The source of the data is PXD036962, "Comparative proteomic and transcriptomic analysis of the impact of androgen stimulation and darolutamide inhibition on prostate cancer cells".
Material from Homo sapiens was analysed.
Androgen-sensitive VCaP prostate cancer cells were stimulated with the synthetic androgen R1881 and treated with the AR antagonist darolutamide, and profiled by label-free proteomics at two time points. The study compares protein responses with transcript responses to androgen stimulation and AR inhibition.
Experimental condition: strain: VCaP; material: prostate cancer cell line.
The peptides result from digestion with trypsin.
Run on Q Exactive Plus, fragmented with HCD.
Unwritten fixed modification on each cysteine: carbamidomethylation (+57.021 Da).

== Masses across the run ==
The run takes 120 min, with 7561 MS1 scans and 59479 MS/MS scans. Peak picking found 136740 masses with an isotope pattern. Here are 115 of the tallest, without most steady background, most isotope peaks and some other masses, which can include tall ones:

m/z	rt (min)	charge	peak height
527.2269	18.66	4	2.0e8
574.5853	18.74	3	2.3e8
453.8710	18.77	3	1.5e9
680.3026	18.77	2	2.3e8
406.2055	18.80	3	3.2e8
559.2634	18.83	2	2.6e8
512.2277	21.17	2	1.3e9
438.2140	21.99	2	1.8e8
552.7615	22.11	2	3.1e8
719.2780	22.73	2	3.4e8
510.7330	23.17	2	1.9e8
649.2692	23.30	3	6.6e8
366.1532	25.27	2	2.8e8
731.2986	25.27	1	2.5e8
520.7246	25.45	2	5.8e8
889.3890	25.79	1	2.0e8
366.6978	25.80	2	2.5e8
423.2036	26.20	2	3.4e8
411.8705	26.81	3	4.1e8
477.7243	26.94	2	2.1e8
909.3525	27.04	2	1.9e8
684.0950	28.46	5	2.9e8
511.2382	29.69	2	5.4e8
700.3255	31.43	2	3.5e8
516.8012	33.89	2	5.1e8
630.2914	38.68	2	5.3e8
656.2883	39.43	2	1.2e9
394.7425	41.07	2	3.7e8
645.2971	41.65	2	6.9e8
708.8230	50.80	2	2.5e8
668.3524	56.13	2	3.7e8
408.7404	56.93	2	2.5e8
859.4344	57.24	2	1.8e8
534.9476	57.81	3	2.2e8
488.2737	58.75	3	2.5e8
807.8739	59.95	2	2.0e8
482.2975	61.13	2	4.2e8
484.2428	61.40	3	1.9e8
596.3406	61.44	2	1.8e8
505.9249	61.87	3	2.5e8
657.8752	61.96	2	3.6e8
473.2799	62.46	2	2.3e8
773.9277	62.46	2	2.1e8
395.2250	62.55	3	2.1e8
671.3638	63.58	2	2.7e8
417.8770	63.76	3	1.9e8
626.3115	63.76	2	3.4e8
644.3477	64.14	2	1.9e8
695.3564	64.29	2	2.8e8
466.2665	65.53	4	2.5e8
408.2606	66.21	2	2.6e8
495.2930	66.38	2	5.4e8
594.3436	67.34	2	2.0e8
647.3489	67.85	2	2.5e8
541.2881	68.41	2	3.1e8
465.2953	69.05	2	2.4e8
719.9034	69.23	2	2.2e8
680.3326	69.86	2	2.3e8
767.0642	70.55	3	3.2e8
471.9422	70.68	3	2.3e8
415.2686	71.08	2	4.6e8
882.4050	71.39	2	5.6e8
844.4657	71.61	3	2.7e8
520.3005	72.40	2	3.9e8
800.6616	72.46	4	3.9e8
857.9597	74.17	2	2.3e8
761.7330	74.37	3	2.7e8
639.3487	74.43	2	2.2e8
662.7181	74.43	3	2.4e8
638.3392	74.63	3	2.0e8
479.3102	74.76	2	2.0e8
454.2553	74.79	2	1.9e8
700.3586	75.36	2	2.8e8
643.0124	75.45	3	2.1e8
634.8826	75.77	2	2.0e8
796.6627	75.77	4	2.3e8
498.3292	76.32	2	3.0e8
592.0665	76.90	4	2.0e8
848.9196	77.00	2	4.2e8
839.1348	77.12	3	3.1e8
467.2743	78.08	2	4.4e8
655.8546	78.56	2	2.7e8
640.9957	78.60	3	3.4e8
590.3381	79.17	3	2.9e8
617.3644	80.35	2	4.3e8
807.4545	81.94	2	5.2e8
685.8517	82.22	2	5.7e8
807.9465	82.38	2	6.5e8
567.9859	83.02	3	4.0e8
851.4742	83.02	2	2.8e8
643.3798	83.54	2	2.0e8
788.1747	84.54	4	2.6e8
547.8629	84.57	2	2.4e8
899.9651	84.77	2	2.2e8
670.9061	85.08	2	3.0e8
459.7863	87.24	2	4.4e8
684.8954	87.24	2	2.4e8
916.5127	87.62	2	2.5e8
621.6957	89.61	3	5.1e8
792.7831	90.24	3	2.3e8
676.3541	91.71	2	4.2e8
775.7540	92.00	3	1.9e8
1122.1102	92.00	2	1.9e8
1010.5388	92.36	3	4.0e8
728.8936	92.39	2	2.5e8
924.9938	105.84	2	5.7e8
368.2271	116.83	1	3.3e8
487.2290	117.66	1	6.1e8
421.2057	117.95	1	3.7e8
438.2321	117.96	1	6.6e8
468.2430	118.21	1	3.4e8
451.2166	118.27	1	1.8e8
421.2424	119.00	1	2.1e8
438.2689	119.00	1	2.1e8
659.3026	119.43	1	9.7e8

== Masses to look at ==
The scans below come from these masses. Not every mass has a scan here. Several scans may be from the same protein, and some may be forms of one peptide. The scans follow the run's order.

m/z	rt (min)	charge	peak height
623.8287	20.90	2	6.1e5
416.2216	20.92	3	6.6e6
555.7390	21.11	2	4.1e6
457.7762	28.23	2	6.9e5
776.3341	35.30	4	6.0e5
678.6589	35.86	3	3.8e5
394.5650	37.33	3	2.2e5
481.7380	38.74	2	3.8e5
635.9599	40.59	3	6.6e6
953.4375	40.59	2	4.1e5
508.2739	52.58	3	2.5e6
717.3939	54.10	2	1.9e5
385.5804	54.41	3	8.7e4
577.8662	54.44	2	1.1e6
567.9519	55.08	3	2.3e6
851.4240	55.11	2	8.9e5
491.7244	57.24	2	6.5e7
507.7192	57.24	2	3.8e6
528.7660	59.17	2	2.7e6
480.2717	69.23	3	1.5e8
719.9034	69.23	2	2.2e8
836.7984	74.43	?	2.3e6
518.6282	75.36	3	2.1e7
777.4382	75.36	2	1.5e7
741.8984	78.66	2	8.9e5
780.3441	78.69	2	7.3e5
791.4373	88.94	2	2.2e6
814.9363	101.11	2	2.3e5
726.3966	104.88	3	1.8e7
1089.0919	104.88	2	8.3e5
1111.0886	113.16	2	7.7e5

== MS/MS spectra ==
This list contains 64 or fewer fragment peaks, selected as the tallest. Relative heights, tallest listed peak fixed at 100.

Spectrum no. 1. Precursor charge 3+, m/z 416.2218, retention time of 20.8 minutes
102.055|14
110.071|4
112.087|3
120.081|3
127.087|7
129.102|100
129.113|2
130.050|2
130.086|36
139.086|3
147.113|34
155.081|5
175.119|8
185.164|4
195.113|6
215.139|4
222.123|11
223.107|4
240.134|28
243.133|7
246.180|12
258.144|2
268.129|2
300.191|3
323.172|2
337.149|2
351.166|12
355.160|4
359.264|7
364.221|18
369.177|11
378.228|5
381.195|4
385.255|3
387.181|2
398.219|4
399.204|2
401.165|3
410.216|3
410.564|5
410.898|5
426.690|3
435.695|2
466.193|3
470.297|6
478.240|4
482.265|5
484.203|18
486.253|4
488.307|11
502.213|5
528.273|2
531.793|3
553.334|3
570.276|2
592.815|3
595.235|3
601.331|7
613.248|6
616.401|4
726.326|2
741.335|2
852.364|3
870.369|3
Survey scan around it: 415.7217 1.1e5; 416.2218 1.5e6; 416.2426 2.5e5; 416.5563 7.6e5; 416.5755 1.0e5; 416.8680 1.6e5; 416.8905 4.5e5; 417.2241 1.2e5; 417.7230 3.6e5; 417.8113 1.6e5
Assignment: EKEDEKELVK (firm, 99%)
Ions assigned: y1-H2O at 129.102; y1-NH3 at 130.086; y1 at 147.113; b2-H2O at 240.134; y6-H2O^2 at 364.221; b4-H2O at 484.203; a1 at 102.055; y2 at 246.180; b3-H2O at 369.177; y4 at 488.307; y3 at 359.264; internal EL at 243.133; y4-H2O at 470.297; b5-H2O at 613.248; b4 at 502.213; internal EL-CO at 215.139; y5 at 616.401; y8-H2O^2 at 486.253; y5-NH3^2 at 300.191; precursor-H2O^3 at 410.216; b7-H2O^2 at 435.695; b6-H2O at 741.335; b2 at 258.144

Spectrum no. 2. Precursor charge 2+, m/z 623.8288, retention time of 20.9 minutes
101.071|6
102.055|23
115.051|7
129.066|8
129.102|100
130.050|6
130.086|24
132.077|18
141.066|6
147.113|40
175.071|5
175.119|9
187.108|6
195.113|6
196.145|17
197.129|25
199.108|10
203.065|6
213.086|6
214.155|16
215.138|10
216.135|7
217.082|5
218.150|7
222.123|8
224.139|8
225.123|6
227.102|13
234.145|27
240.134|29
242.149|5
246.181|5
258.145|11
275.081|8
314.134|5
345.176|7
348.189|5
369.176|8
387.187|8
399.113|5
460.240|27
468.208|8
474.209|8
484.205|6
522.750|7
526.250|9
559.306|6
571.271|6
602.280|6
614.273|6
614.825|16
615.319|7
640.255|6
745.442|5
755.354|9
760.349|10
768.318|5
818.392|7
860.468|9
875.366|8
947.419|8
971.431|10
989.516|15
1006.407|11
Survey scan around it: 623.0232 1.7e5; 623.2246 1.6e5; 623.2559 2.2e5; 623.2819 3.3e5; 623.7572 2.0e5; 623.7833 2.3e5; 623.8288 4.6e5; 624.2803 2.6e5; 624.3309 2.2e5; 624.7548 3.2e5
Same neutral mass as scan 1, in a different charge state and at about the same time. The peaks in common include scan 1's b2, y1 and y2.
Assignment: EKEDEKELVK (firm, 99%)
Ions assigned: y1-H2O at 129.102; y1 at 147.113; b2-H2O at 240.134; y1-NH3 at 130.086; a1 at 102.055; precursor-H2O^2 at 614.825; y8 at 989.516; b2 at 258.145; y7 at 860.468; b3-H2O at 369.176; b3 at 387.187; precursor-NH3^2 at 615.319; b4-H2O at 484.205; y9^2 at 559.306; y6 at 745.442; y2 at 246.181

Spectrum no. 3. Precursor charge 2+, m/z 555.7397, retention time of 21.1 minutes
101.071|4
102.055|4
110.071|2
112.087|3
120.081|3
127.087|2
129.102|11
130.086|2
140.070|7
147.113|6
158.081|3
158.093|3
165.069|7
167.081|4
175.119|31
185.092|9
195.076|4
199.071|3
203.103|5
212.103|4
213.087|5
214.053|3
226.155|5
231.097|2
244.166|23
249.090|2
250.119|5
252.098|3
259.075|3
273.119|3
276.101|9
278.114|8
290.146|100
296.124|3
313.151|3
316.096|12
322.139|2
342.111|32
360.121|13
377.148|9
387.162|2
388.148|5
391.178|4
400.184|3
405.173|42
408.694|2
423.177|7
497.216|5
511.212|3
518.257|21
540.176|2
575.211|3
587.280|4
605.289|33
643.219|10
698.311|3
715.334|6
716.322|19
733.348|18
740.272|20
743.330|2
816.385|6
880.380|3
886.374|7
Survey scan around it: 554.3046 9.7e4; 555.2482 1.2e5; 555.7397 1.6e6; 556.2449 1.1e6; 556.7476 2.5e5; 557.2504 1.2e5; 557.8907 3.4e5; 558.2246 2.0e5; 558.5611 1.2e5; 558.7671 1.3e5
Assignment: ETM[Oxidation]QSLN[Deamidated]DR (firm, 99%)
Ions assigned: y2 at 290.146; y3 at 405.173; y5 at 605.289; y1 at 175.119; y4 at 518.257; y6-NH3 at 716.322; y6 at 733.348; b3-H2O at 360.121; internal TM[Oxidation]Q at 377.148; internal M[Oxidation]Q at 276.101; y7-CH4SO at 816.385; y6-H2O at 715.334; b2-H2O at 213.087; y3-NH3 at 388.148; a2 at 203.103; imm Q at 101.071; y5-H2O at 587.280; a1 at 102.055; imm R-NH3 at 112.087; y2-NH3 at 273.119; y7 at 880.380; b5-H2O at 575.211; y1-NH3 at 158.093; b2 at 231.097; internal TM[Oxidation] at 249.090; y3-H2O at 387.162

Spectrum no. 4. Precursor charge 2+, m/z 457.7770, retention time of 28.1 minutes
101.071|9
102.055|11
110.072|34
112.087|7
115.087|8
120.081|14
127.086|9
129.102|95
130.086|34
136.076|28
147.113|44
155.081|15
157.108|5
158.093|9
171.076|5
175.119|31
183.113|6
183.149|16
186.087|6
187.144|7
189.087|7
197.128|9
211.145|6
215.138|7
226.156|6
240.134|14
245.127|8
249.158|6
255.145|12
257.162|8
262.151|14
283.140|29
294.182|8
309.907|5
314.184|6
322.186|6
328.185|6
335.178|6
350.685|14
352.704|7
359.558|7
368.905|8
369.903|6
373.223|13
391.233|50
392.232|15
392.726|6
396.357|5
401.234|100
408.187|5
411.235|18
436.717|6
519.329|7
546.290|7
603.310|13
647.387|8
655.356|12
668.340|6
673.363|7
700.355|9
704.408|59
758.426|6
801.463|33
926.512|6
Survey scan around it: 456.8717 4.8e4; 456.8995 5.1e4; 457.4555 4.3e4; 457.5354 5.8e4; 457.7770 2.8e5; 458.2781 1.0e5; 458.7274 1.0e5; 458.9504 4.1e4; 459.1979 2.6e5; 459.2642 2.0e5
Assignment: LPGQKPFK (firm, 99%)
Ions assigned: y7^2 at 401.234; y1-H2O at 129.102; y6 at 704.408; y3 at 391.233; y1 at 147.113; y1-NH3 at 130.086; y7 at 801.463; internal PGQ at 283.140; internal PGQK at 411.235; a2 at 183.149; imm F at 120.081; y3-H2O at 373.223; internal PGQKPF at 655.356; imm Q at 101.071; y5 at 647.387; y2 at 294.182; y4 at 519.329; y6^2 at 352.704; y7-NH3^2 at 392.726; internal GQK at 314.184; b2 at 211.145

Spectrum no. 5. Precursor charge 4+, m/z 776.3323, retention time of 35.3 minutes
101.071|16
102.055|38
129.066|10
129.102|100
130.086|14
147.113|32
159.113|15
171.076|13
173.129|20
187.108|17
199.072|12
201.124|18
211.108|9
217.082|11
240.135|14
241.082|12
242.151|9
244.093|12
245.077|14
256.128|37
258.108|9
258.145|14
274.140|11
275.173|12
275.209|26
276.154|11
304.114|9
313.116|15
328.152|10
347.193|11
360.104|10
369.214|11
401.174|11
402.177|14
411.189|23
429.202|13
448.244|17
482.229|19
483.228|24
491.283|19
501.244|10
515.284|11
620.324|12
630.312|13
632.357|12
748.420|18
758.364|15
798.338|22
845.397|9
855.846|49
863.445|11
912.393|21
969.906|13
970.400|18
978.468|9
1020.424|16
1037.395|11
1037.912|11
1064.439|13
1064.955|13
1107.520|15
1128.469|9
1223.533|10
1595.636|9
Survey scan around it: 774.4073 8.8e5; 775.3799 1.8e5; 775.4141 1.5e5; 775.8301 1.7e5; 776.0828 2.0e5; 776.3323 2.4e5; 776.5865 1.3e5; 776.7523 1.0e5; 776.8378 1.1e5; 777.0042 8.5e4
Assignment: VSSIQDSQESTDIDDEEDEDDKESEKK selected as M+2 (firm, 98%)
Ions assigned: y1-H2O at 129.102; y14^2 at 855.846; imm E at 102.055; b3-H2O at 256.128; y1 at 147.113; y2 at 275.209; y13^2 at 798.338; y15^2 at 912.393; y4 at 491.283; y16^2+i at 970.400; y6 at 748.420; b2 at 187.108; y17^2 at 1020.424; imm Q at 101.071; a2 at 159.113; y9 at 1107.520; y1-NH3 at 130.086; y16^2 at 969.906; b6 at 630.312; y5 at 620.324; y7 at 863.445; b4-H2O at 369.214; b5 at 515.284; b3 at 274.140; internal DDE at 360.104; b8 at 845.397; internal STD at 304.114; y13 at 1595.636; y8 at 978.468; y19^2 at 1128.469

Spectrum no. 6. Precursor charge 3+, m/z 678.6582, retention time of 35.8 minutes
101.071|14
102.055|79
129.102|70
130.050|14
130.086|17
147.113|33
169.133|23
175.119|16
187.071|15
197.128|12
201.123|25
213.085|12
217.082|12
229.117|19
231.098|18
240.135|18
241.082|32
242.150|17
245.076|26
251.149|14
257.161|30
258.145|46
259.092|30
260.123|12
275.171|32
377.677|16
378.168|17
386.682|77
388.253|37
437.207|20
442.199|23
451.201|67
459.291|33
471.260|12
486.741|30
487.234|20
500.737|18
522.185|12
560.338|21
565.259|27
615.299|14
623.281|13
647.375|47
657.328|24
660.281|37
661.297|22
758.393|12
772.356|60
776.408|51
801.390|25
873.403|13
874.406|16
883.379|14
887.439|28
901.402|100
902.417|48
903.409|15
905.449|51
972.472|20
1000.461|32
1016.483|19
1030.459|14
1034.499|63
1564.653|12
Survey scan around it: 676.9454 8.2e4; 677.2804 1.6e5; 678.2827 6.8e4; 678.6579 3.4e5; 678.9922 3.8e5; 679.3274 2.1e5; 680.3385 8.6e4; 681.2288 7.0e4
Assignment: KRGEGEDEVEEESTALQK (firm, 99%)
Ions assigned: b8 at 901.402; imm E at 102.055; b7^2 at 386.682; y1-H2O at 129.102; b8^2 at 451.201; y9 at 1034.499; b7 at 772.356; y8 at 905.449; y7 at 776.408; y6 at 647.375; y2-NH3 at 258.145; y3 at 388.253; y1 at 147.113; y4 at 459.291; b9 at 1000.461; y2 at 275.171; internal EE-H2O at 241.082; y2-H2O at 257.161; internal EE at 259.092; y8-H2O at 887.439; b10^2 at 565.259; internal ED at 245.076; internal EV-CO at 201.123; b6 at 657.328; b8-H2O^2 at 442.199; y5 at 560.338; a9 at 972.472; internal EV at 229.117; y9-H2O at 1016.483; b9^2 at 500.737; internal EE-CO at 231.098; b7-NH3^2 at 378.168; y1-NH3 at 130.086; internal LQ at 242.150; b7-H2O^2 at 377.677; internal GE at 187.071; b8-H2O at 883.379; imm Q at 101.071; a8 at 873.403; internal STA at 260.123; internal ES at 217.082; y7-H2O at 758.393; b4 at 471.260

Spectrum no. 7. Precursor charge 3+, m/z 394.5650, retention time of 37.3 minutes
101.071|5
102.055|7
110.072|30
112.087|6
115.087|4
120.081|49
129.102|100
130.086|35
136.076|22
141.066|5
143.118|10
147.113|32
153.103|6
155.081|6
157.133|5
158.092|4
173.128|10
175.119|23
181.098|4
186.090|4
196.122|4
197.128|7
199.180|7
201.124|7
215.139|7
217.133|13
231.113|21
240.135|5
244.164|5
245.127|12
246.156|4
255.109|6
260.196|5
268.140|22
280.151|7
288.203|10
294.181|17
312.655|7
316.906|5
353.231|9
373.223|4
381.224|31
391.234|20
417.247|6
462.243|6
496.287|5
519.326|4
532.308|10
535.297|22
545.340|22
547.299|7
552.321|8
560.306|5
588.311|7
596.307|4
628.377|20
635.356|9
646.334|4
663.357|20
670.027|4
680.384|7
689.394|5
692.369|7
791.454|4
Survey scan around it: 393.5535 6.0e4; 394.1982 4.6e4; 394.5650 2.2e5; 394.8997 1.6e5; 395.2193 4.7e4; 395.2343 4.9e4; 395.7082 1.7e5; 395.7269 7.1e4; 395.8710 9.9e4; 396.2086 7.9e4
Against scan 4, this peptide measures about 267.13 Da heavier. Recurring here: scan 4's y1, y2, y3 and y4.
Assignment: [Gln->pyro-Glu]-QRLPGQKPFK (firm, 99%)
Ions assigned: y1-H2O at 129.102; imm F at 120.081; y1-NH3 at 130.086; y1 at 147.113; b3 at 381.224; b5 at 535.297; b2 at 268.140; y3 at 391.234; b6 at 663.357; y2 at 294.181; a3 at 353.231; imm R-NH3 at 112.087; imm Q at 101.071; y3-H2O at 373.223; y4 at 519.326; b6-NH3 at 646.334; y3^2 at 196.122; b7 at 791.454

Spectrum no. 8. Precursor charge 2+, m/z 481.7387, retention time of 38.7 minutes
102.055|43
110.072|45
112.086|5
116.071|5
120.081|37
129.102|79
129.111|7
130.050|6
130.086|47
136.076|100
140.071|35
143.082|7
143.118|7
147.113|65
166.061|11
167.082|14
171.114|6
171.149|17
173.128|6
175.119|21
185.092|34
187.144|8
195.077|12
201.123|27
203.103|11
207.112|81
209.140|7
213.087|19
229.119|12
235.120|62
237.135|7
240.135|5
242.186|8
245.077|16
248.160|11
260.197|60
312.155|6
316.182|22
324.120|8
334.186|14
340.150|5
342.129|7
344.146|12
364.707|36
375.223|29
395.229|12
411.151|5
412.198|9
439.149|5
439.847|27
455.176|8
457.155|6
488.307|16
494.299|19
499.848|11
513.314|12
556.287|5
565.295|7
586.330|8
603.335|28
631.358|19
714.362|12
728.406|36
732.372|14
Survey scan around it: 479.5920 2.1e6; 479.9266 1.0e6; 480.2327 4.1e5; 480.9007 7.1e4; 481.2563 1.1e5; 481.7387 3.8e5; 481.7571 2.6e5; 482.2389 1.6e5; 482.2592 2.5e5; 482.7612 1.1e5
Assignment: ETEDIDLK (firm, 99%)
Ions assigned: y1-H2O at 129.102; y1 at 147.113; y2 at 260.197; y1-NH3 at 130.086; a1 at 102.055; y3 at 375.223; y5 at 603.335; b2-H2O at 213.087; y4 at 488.307; y6 at 732.372; internal DID at 344.146; y6-H2O at 714.362; a2 at 203.103; y2-H2O at 242.186; b3-H2O at 342.129; b4-H2O at 457.155

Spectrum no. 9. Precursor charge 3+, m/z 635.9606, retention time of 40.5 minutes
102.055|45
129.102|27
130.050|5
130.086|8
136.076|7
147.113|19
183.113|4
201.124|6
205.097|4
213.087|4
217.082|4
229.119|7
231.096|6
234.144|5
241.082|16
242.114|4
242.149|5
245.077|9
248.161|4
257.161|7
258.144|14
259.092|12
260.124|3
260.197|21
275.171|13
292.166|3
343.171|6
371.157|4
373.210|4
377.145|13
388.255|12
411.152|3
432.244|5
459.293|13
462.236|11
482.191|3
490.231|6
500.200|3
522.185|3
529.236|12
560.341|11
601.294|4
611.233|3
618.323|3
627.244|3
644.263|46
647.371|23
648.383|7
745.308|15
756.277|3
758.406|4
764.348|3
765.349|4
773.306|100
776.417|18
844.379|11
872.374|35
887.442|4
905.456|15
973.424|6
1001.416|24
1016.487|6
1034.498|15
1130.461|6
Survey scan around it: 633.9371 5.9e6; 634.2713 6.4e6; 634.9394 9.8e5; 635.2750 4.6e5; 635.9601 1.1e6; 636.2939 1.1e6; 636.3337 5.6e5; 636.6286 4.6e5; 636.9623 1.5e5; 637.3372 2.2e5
Relative to scan 6, this peptide measures about 128.09 Da lighter. Recurring here: scan 6's y2, y3, y4, y5, y6, y7, y8 and y9. Shifted by that mass: that scan's b4 to 343.171 (b3 here), b6 to 529.236 (b5 here), b7 to 644.263 (b6 here), b8 to 773.306 (b7 here), b9 to 872.374 (b8 here).
Assignment: RGEGEDEVEEESTALQK (firm, 99%)
Ions assigned: b7 at 773.306; b6 at 644.263; imm E at 102.055; b8 at 872.374; y1-H2O at 129.102; b9 at 1001.416; y6 at 647.371; y1 at 147.113; y7 at 776.417; internal EE-H2O at 241.082; y8 at 905.456; y9 at 1034.498; a7 at 745.308; y2-NH3 at 258.144; y2 at 275.171; y4 at 459.293; b5 at 529.236; y3 at 388.255; internal EE at 259.092; a8 at 844.379; y5 at 560.341; internal ED at 245.077; y1-NH3 at 130.086; y2-H2O at 257.161; internal EV at 229.119; internal EV-CO at 201.124; b3 at 343.171; internal EE-CO at 231.096; b10 at 1130.461; y9-H2O at 1016.487; a9 at 973.424; internal LQ at 242.149; internal STA-H2O at 242.114; internal STAL at 373.210; y7-H2O at 758.406; y8-H2O at 887.442; internal ES at 217.082; internal STA at 260.124; b7-NH3 at 756.277

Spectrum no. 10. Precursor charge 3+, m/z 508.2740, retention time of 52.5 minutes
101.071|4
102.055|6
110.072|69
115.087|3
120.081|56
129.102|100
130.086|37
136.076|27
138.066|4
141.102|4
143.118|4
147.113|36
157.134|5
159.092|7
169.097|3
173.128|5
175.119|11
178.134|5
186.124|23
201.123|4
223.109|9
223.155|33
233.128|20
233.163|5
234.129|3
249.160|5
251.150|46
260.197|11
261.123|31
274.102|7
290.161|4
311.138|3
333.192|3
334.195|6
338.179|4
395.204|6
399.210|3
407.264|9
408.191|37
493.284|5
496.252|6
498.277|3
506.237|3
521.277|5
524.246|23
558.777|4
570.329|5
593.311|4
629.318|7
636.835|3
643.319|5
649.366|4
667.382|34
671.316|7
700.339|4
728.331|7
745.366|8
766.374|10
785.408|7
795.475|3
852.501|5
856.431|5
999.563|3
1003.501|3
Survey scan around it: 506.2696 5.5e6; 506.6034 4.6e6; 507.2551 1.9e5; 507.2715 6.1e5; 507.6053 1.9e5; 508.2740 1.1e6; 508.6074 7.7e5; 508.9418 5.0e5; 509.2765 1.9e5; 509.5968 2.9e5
Assignment: HLSGEFGKPYFIK (firm, 99%)
Ions assigned: y1-H2O at 129.102; imm H at 110.072; imm F at 120.081; b2 at 251.150; y1-NH3 at 130.086; internal PYF at 408.191; y1 at 147.113; y5 at 667.382; a2 at 223.155; internal PY at 261.123; imm Y at 136.076; internal GK at 186.124; b5 at 524.246; internal PY-CO at 233.128; y2 at 260.197; y3 at 407.264; b7 at 728.331; internal SGE at 274.102; b6 at 671.316; b4 at 395.204; imm E at 102.055; y5^2 at 334.195; a5 at 496.252; y4 at 570.329; internal PYFI at 521.277; a6 at 643.319; b8 at 856.431; y7 at 852.501; internal LS-CO at 173.128; b3 at 338.179; y10^2 at 593.311; b10^2 at 558.777; internal LS at 201.123; a7 at 700.339; b5-H2O at 506.237; internal FGK at 333.192; y8 at 999.563; internal YF at 311.138; y6 at 795.475; y11^2 at 636.835

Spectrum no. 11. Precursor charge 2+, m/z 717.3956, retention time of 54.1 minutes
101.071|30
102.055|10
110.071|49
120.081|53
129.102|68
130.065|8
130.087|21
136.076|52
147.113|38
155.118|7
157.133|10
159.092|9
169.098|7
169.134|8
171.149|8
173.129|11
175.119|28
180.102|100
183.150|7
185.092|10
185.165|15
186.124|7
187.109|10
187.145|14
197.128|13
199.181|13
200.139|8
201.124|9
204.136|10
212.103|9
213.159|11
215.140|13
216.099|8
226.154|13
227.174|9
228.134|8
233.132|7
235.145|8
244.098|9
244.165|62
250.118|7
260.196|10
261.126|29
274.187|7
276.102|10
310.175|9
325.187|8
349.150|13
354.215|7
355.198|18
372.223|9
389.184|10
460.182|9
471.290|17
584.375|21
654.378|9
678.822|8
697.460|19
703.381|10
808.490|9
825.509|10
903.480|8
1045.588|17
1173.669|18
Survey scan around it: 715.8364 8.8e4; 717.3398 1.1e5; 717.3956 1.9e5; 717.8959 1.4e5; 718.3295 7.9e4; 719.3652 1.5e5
Assignment: LM[Oxidation]QGYQIIVQPK (firm, 99%)
Ions assigned: y1-H2O at 129.102; y2 at 244.165; imm Y at 136.076; y1 at 147.113; imm Q at 101.071; b2 at 261.126; y1-NH3 at 130.087; y5 at 584.375; y6 at 697.460; y10 at 1173.669; y3-NH3 at 355.198; y4 at 471.290; internal QGY at 349.150; y2-H2O at 226.154; b2-CH4SO at 197.128; b3 at 389.184; y7 at 825.509; y7-NH3 at 808.490; y3 at 372.223; b3-CH4SO at 325.187; a2 at 233.132; y3-H2O at 354.215

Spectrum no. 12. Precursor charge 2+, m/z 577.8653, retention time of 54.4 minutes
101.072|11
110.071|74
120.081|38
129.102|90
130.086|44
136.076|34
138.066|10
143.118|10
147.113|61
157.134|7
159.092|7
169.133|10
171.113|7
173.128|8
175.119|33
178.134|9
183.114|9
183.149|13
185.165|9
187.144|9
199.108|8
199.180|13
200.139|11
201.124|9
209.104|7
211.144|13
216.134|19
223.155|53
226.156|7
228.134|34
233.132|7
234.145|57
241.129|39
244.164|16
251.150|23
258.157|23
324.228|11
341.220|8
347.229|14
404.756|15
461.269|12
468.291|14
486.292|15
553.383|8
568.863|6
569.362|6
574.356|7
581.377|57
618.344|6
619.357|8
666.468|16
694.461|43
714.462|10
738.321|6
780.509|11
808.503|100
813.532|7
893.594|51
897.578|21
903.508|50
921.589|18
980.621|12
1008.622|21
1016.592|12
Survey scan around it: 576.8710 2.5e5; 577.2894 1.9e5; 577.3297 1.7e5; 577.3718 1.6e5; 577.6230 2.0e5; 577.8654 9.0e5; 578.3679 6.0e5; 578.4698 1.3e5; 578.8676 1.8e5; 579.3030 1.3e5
Assignment: TRPLLINLSK (firm, 99%)
Ions assigned: b7 at 808.503; y1-H2O at 129.102; y1 at 147.113; y2 at 234.145; b5 at 581.377; a8 at 893.594; y1-NH3 at 130.086; b6 at 694.461; b2-NH3 at 241.129; internal IN at 228.134; b2 at 258.157; y8 at 897.578; b9 at 1008.622; y2-H2O at 216.134; b8 at 921.589; a6 at 666.468; b7^2 at 404.756; b4 at 468.291; y3 at 347.229; internal PL at 211.144; internal PL-CO at 183.149; y4 at 461.269; a9 at 980.621; internal PLL at 324.228; internal IN-CO at 200.139; a7 at 780.509; internal LS-H2O at 183.114; internal LS at 201.124; a5 at 553.383; internal LS-CO at 173.128; internal LIN at 341.220; y5 at 574.356; precursor-H2O^2+i at 569.362; precursor-H2O^2 at 568.863

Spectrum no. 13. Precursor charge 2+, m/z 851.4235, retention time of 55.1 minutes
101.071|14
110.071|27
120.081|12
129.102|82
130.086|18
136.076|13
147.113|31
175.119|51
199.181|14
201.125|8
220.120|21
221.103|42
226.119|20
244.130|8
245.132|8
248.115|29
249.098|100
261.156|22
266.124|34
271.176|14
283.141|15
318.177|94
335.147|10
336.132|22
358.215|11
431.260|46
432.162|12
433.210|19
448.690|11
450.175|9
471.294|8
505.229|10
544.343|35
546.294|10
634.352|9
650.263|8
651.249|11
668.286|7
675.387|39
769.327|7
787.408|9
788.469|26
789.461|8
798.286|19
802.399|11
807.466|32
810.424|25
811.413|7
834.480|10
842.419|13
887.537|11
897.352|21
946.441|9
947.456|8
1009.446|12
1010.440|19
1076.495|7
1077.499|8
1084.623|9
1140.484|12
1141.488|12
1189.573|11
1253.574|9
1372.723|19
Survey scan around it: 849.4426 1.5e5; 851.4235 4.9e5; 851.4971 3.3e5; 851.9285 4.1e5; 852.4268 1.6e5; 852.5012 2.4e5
Assignment: QHSNSNM[Oxidation]VIMLIGNK (firm, 99%)
Ions assigned: b2-NH3 at 249.098; y3 at 318.177; y1-H2O at 129.102; y4 at 431.260; y6 at 675.387; y5 at 544.343; b2 at 266.124; y1 at 147.113; b2-H2O at 248.115; imm H at 110.071; y7 at 788.469; b3-NH3 at 336.132; y2 at 261.156; b8-NH3 at 897.352; b7-NH3 at 798.286; y13-CH4SO at 1372.723; b9-NH3 at 1010.440; y1-NH3 at 130.086; a1 at 101.071; precursor-H2O^2 at 842.419; b9-H2O at 1009.446; b10-NH3 at 1141.488; b10-H2O at 1140.484; y8 at 887.537; internal IML at 358.215; b6-NH3 at 651.249; b8-H2O^2 at 448.690; b9-H2O^2 at 505.229; b3-H2O at 335.147; b4-NH3 at 450.175; y10-CH4SO at 1084.623; b11-H2O at 1253.574; b6-H2O at 650.263; internal IM at 245.132; y2-NH3 at 244.130

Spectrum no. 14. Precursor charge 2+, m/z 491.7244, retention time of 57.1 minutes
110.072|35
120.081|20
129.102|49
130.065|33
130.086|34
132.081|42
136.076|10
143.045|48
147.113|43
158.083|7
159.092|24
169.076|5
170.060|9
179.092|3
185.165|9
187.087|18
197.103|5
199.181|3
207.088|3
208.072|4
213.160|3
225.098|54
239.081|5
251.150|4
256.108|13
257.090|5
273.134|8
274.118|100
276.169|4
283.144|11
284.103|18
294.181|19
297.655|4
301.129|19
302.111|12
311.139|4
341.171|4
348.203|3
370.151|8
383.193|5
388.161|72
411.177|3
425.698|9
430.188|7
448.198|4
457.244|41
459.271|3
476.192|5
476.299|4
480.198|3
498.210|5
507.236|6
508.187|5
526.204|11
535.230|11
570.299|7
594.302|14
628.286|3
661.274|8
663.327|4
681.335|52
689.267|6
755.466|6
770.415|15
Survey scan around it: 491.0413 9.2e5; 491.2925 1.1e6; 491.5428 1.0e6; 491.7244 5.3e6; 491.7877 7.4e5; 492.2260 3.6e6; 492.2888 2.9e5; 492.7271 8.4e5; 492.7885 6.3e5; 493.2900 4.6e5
Assignment: DWSHYFK (firm, 99%)
Ions assigned: a2 at 274.118; internal SHY at 388.161; internal SH at 225.098; y5 at 681.335; y1-H2O at 129.102; y1 at 147.113; y3 at 457.244; imm H at 110.072; y1-NH3 at 130.086; imm W at 159.092; imm F at 120.081; y2 at 294.181; internal HY at 301.129; b2-H2O at 284.103; y4 at 594.302; b2 at 302.111; internal SHYF at 535.230; internal YF-CO at 283.144; b4 at 526.204; imm Y at 136.076; y6-NH3^2 at 425.698; internal HY-CO at 273.134; a5 at 661.274; internal SHY-H2O at 370.151; b5 at 689.267; a4 at 498.210; internal SH-CO at 197.103; y2-H2O at 276.169; y5^2 at 341.171; y4^2 at 297.655; y5-H2O at 663.327; internal YF at 311.139; internal HYF at 448.198; internal WSH at 411.177; internal SH-H2O at 207.088

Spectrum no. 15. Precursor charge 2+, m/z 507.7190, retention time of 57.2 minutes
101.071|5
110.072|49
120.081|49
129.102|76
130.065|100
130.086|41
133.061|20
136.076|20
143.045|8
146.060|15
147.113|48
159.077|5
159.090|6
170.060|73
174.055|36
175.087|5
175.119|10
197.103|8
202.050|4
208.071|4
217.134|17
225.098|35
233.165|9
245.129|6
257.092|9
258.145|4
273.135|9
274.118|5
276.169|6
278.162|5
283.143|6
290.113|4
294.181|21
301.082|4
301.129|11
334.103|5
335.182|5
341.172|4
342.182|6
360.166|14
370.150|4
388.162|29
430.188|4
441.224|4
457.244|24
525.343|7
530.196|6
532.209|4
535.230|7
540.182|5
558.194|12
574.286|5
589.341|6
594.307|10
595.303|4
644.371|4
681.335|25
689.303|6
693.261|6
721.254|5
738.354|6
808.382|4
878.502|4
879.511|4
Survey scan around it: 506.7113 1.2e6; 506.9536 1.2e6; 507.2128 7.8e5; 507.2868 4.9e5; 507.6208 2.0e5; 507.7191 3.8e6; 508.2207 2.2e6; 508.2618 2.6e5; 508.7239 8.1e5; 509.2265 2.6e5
Compared with scan 14, the neutral mass is about 31.99 Da heavier. Shared peaks include scan 14's y1, y2, y3, y4, y5 and y5^2. Moved by the same mass: scan 14's b2 to 334.103, b4 to 558.194, b5 to 721.254.
Assignment: DW[Dioxidation]SHYFK (good, 90%)
Ions assigned: y1-H2O at 129.102; imm F at 120.081; imm H at 110.072; y1 at 147.113; y1-NH3 at 130.086; internal SHY at 388.162; y5 at 681.335; y3 at 457.244; y2 at 294.181; imm Y at 136.076; b4 at 558.194; y4 at 594.307; internal SHYF at 535.230; imm W at 159.090; a5 at 693.261; a4 at 530.196; y2-H2O at 276.169; b4-H2O at 540.182; b2 at 334.103; b5 at 721.254; y5^2 at 341.172; internal SHY-H2O at 370.150

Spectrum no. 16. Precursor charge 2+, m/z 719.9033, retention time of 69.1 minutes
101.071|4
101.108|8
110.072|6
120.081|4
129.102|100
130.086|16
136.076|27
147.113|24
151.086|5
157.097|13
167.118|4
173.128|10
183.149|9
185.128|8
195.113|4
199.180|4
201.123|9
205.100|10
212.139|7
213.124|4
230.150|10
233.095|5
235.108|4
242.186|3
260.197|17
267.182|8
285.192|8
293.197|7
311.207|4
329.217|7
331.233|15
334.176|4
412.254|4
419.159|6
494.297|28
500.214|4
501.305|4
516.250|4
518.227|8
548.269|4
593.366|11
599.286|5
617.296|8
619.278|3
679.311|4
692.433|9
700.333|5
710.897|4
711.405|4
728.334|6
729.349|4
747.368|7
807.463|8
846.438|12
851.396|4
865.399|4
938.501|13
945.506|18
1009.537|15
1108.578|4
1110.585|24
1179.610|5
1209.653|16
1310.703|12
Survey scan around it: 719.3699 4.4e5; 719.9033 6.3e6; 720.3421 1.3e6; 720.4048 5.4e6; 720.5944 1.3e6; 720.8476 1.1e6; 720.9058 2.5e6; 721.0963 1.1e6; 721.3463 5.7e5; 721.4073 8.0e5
Assignment: KTVTAMDVVYALK (firm, 99%)
Ions assigned: y1-H2O at 129.102; y4 at 494.297; imm Y at 136.076; y10 at 1110.585; y1 at 147.113; b9 at 945.506; y2 at 260.197; y11 at 1209.653; y1-NH3 at 130.086; y9 at 1009.537; y3 at 331.233; y8 at 938.501; b8 at 846.438; y12 at 1310.703; y5 at 593.366; b2 at 230.150; internal TV-CO at 173.128; y6 at 692.433; internal TV at 201.123; y7 at 807.463; internal AL at 185.128; a1 at 101.108; b2-H2O at 212.139; b7 at 747.368; b3 at 329.217; internal TAMD at 419.159; b11 at 1179.610; b4-H2O at 412.254; internal YA at 235.108; b10 at 1108.578; b5 at 501.305; b2-NH3 at 213.124; b3-H2O at 311.207; internal VYA at 334.176; precursor-H2O^2+i at 711.405; precursor-H2O^2 at 710.897; y2-H2O at 242.186

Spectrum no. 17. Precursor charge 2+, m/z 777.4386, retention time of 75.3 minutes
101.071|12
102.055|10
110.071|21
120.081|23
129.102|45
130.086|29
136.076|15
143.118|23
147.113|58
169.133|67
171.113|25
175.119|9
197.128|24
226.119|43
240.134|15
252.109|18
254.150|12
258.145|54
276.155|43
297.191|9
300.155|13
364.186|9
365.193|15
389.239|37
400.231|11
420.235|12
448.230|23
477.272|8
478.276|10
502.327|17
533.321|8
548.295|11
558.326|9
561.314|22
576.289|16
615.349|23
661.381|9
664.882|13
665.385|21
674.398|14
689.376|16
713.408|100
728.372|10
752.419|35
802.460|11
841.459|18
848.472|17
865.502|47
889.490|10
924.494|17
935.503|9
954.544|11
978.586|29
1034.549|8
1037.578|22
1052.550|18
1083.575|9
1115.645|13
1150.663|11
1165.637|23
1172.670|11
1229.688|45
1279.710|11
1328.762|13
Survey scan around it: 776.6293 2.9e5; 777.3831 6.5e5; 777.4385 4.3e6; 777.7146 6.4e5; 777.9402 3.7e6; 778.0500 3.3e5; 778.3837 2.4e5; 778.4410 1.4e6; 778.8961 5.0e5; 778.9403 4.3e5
Assignment: GAPVGGHILSYLLEK (firm, 99%)
Ions assigned: y13^2 at 713.408; internal PV-CO at 169.133; y1 at 147.113; y2-H2O at 258.145; y7 at 865.502; y11 at 1229.688; y1-H2O at 129.102; y2 at 276.155; b3 at 226.119; y3 at 389.239; y6 at 752.419; y8 at 978.586; y1-NH3 at 130.086; internal PV at 197.128; b12 at 1165.637; internal PVGGH at 448.230; y11^2 at 615.349; internal PVGGHI at 561.314; y5 at 665.385; imm H at 110.071; internal GGH at 252.109; b11 at 1052.550; y4 at 502.327; y7-NH3 at 848.472; b7 at 576.289; b8 at 689.376; imm Y at 136.076; internal GGHI at 365.193; y12^2 at 664.882; y12 at 1328.762; y9 at 1115.645; internal PVG at 254.150; a2 at 101.071; a7 at 548.295; b9 at 802.460; y10 at 1172.670; imm E at 102.055; b10 at 889.490; a8 at 661.381; internal LSY at 364.186; y9^2 at 558.326; b11-H2O at 1034.549; internal ILSY at 477.272

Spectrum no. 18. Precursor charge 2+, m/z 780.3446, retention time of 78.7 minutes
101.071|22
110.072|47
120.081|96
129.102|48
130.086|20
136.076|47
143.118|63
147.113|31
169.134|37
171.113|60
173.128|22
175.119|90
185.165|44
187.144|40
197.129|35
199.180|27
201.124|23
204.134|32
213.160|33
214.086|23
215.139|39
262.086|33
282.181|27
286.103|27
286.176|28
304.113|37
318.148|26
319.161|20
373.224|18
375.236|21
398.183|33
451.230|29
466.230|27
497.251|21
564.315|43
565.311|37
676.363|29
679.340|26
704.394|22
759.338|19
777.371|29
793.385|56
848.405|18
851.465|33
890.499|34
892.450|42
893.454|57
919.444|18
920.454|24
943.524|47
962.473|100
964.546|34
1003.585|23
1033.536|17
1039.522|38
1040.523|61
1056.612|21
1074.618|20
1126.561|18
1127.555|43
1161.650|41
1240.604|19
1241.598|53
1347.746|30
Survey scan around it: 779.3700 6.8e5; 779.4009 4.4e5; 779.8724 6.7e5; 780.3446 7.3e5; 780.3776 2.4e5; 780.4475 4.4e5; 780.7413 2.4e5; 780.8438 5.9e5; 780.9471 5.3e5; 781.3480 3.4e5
Assignment: TSDFM[Oxidation]PWNVFDGK (firm, 99%)
Ions assigned: y8 at 962.473; imm F at 120.081; y1-H2O at 129.102; b3 at 304.113; y2 at 204.134; y1 at 147.113; y4 at 466.230; b3-H2O at 286.103; y6 at 679.340; y1-NH3 at 130.086; y3 at 319.161
Another precursor seems to contribute: KIADSIGCSTNNILFLTDVTR/3 at m/z 780.07, with y1 at 175.119; y3 at 375.236; y6 at 704.394; y7 at 851.465; y8 at 964.546

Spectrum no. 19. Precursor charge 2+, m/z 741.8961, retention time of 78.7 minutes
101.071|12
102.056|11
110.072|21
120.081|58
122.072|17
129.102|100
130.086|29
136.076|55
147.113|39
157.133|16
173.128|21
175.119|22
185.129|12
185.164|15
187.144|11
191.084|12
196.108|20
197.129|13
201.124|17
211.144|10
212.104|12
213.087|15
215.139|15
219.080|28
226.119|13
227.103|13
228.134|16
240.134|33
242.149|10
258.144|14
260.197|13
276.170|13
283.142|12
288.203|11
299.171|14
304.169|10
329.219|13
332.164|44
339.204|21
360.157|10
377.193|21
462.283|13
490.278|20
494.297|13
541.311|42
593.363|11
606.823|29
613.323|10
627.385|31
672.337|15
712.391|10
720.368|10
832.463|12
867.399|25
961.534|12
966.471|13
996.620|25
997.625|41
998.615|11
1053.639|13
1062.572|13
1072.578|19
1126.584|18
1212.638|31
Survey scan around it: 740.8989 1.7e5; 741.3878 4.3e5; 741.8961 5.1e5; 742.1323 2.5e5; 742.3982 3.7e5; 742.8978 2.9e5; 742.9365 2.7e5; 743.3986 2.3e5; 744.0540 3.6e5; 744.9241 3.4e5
Compared with scan 16, this peptide measures about 43.99 Da heavier. Shared peaks include scan 16's y1, y2, y4 and y5.
Assignment: K[Formyl]TVTAM[Oxidation]DVVYALK (fair, 65%) or [Formyl]-KTVTAM[Oxidation]DVVYALK (speculative, 15%) or KT[Formyl]VTAM[Oxidation]DVVYALK (speculative, 10%)
Ions assigned (top candidate): a1 at 129.102; imm Y at 136.076; y1 at 147.113; b2-H2O at 240.134; y1-NH3 at 130.086; b3-H2O at 339.204; y10 at 1126.584; b2 at 258.144; y2 at 260.197; y4 at 494.297; a3 at 329.219; y9-CH4SO at 961.534; y5 at 593.363; y11^2 at 613.323

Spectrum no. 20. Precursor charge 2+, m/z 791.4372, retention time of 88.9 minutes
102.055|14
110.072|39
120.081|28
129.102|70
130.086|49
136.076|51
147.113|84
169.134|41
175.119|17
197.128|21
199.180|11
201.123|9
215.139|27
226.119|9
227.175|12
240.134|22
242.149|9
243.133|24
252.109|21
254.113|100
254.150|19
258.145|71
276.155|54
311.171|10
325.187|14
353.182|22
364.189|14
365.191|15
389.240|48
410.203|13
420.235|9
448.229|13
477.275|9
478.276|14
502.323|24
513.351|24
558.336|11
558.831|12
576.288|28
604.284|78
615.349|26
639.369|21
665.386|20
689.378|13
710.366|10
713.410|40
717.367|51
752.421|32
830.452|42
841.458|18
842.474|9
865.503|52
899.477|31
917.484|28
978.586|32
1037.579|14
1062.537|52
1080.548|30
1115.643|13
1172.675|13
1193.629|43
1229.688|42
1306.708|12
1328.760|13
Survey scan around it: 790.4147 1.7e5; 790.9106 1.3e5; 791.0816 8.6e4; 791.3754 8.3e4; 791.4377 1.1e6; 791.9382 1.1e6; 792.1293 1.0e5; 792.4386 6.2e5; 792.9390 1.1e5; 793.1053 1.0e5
Against scan 17, the neutral mass is about 28.00 Da heavier. Recurring here: that scan's y7, y8, y9, y10, y11, y11^2, y12 and y13^2. Moved by the same mass: scan 17's b3 to 254.113, b7 to 604.284, b8 to 717.367, b9 to 830.452, b10 to 917.484.
Assignment: [Formyl]-GAPVGGHILSYLLEK (good, 90%)
Ions assigned: b3 at 254.113; y1 at 147.113; b7 at 604.284; y2-H2O at 258.145; y1-H2O at 129.102; y2 at 276.155; b11-H2O at 1062.537; y7 at 865.503; b8 at 717.367; imm Y at 136.076; y1-NH3 at 130.086; y3 at 389.240; b12 at 1193.629; y11 at 1229.688; b9 at 830.452; internal PV-CO at 169.134; y13^2 at 713.410; imm H at 110.072; y8 at 978.586; y6 at 752.421; b10-H2O at 899.477; b11 at 1080.548; b10 at 917.484; a7 at 576.288; internal LE-CO at 215.139; y11^2 at 615.349; y4 at 502.323; internal LE at 243.133; b4 at 353.182; internal PV at 197.128; internal GGH at 252.109; y5 at 665.386; internal PVG at 254.150; internal GGHI at 365.191; internal LSY at 364.189; a4 at 325.187; imm E at 102.055; y12 at 1328.760; b5 at 410.203; y9 at 1115.643; internal PVGGH at 448.229; y10 at 1172.675; b13 at 1306.708; internal IL at 227.175; internal IL-CO at 199.180; internal PVGG at 311.171; internal LS at 201.123; a3 at 226.119

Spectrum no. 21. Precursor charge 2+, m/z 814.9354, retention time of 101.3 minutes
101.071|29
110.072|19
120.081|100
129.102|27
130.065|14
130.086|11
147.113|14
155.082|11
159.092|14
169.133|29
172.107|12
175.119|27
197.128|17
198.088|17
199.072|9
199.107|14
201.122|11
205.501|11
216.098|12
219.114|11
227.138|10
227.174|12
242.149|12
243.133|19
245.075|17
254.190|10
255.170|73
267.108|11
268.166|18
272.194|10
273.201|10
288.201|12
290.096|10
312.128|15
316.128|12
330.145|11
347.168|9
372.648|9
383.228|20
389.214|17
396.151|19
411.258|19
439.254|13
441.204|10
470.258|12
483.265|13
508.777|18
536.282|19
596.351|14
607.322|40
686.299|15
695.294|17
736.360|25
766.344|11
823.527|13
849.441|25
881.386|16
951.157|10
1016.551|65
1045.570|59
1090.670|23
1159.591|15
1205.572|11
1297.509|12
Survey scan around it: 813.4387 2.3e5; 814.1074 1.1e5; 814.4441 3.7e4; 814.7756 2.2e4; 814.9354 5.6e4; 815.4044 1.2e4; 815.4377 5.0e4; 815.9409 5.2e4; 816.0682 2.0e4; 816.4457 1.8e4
Assignment: [Formyl]-LLQSNPVLEAFGNAK (good, 85%)
Ions assigned: imm F at 120.081; b2 at 255.170; y10 at 1045.570; y6 at 607.322; imm Q at 101.071; y1-H2O at 129.102; y8 at 849.441; y7 at 736.360; b3 at 383.228; y5 at 536.282; y4 at 389.214; y1 at 147.113; internal PVLE at 439.254; a2 at 227.174; b4 at 470.258; y2-NH3 at 201.122; y1-NH3 at 130.086

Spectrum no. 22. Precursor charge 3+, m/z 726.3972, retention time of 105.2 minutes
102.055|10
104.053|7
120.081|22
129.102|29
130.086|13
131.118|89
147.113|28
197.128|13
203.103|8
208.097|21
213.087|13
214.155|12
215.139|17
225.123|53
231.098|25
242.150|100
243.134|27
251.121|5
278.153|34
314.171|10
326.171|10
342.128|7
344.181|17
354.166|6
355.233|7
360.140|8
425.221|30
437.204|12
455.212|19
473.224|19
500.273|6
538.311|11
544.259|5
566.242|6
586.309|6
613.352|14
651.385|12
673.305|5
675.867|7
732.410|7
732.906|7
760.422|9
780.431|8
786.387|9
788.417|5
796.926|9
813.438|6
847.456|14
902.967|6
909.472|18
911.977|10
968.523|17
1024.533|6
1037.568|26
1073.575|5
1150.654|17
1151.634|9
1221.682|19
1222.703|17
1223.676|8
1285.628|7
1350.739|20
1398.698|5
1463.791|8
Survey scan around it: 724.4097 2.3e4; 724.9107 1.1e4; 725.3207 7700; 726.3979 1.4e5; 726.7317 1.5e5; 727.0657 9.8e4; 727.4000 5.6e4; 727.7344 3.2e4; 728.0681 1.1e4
Assignment: LQLETEIEALKEELLFMK (firm, 99%)
Ions assigned: b2 at 242.150; b2-NH3 at 225.123; y2 at 278.153; y3 at 425.221; y1-H2O at 129.102; y1 at 147.113; internal LE at 243.134; y8 at 1037.568; internal ET at 231.098; imm F at 120.081; y11 at 1350.739; internal LETE at 473.224; y10 at 1221.682; y7 at 909.472; y16^2 at 968.523; y9 at 1150.654; internal LET at 344.181; internal LE-CO at 215.139; y14^2 at 847.456; internal ET-H2O at 213.087; y1-NH3 at 130.086; y5 at 651.385; a2 at 214.155; y4 at 538.311; y15^2 at 911.977; internal IEA at 314.171; internal LET-H2O at 326.171; imm E at 102.055; y13^2 at 796.926; y6 at 780.431; internal ET-CO at 203.103; internal ETE at 360.140; internal ETE-H2O at 342.128; y12^2+i at 732.906; imm M at 104.053; y12^2 at 732.410; y11^2 at 675.867; b3 at 355.233; internal LKEE at 500.273; y15-H2O^2 at 902.967; y13-NH3^2 at 788.417

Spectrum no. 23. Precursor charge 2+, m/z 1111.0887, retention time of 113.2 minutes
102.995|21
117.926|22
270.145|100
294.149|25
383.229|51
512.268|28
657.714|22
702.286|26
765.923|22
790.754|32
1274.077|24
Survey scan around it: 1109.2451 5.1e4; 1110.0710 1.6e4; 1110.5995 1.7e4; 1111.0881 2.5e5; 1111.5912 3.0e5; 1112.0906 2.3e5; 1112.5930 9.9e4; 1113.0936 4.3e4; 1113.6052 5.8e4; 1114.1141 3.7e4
Assignment: [Formyl]-LQLETEIEALKEELLFM[Oxidation]K (tentative, 40%)
Ions assigned: b2 at 270.145; b3 at 383.229; b4 at 512.268; y2 at 294.149

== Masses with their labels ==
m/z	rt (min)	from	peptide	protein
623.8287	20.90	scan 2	EKEDEKELVK	RSF1
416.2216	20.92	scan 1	EKEDEKELVK	RSF1
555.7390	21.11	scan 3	ETM[Oxidation]QSLN[Deamidated]DR	KRT18 (or a close relative)
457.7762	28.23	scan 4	LPGQKPFK	PDXDC1
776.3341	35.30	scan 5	VSSIQDSQESTDIDDEEDEDDKESEKK selected as M+2	MCTP2
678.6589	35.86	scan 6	KRGEGEDEVEEESTALQK	RSF1
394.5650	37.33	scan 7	[Gln->pyro-Glu]-QRLPGQKPFK	PDXDC1
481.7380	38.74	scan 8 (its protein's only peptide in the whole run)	ETEDIDLK	DLG5 (rests on one peptide)
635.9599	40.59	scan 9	RGEGEDEVEEESTALQK	RSF1
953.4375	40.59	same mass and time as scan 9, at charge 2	RGEGEDEVEEESTALQK	RSF1
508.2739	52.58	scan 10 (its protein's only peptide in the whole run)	HLSGEFGKPYFIK	UNG (rests on one peptide)
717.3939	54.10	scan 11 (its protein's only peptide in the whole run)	LM[Oxidation]QGYQIIVQPK	DEPDC5 (rests on one peptide)
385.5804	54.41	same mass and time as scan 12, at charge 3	TRPLLINLSK	MCTP2
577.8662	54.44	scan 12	TRPLLINLSK	MCTP2
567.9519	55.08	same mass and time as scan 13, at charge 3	QHSNSNM[Oxidation]VIMLIGNK	RAB2A
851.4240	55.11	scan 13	QHSNSNM[Oxidation]VIMLIGNK	RAB2A
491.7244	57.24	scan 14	DWSHYFK	KRT18 (or a close relative)
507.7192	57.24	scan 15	DW[Dioxidation]SHYFK	KRT18 (or a close relative)
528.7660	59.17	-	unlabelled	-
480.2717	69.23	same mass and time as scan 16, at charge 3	KTVTAMDVVYALK	H4C1
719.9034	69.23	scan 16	KTVTAMDVVYALK	H4C1
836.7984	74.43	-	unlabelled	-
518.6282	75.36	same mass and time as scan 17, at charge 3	GAPVGGHILSYLLEK	MYO1C
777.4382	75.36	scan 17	GAPVGGHILSYLLEK	MYO1C
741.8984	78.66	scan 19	K[Formyl]TVTAM[Oxidation]DVVYALK (site uncertain)	H4C1
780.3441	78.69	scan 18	TSDFM[Oxidation]PWNVFDGK	FAM120B
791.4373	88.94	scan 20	[Formyl]-GAPVGGHILSYLLEK	MYO1C
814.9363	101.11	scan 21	[Formyl]-LLQSNPVLEAFGNAK	MYO1C (or a close relative)
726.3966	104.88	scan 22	LQLETEIEALKEELLFMK	KRT18 (or a close relative)
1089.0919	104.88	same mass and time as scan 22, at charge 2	LQLETEIEALKEELLFMK	KRT18 (or a close relative)
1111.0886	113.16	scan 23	[Formyl]-LQLETEIEALKEELLFM[Oxidation]K (only a guess)	KRT18 (or a close relative), if the peptide is right

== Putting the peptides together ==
- Scans 1, 2, 6 and 9: 3 peptides of Remodeling and spacing factor 1 (RSF1, Q96T23). These scans cover residues 279-288 and 799-816 of its 1441 residues.
- Scans 3, 14, 15 and 22: 3 peptides of Keratin, type I cytoskeletal 18 (KRT18, P05783). These scans cover residues 82-90, 125-131 and 197-214 of its 430 residues. 1 of the peptides could also come from a close relative. Scan 23 may belong here too.
- Scans 4 and 7: 2 peptides of Pyridoxal-dependent decarboxylase domain-containing protein 1 (PDXDC1, Q6P996). These scans cover residues 699-708 of its 788 residues.
- Scans 5 and 12: 2 peptides of Multiple C2 and transmembrane domain-containing protein 2 (MCTP2, Q6DN12). These scans cover residues 16-25 and 729-755 of its 878 residues.
- Scans 17, 20 and 21: 2 peptides of Unconventional myosin-Ic (MYO1C, O00159). These scans cover residues 174-188 and 210-224 of its 1063 residues. 1 of the peptides could also come from a close relative.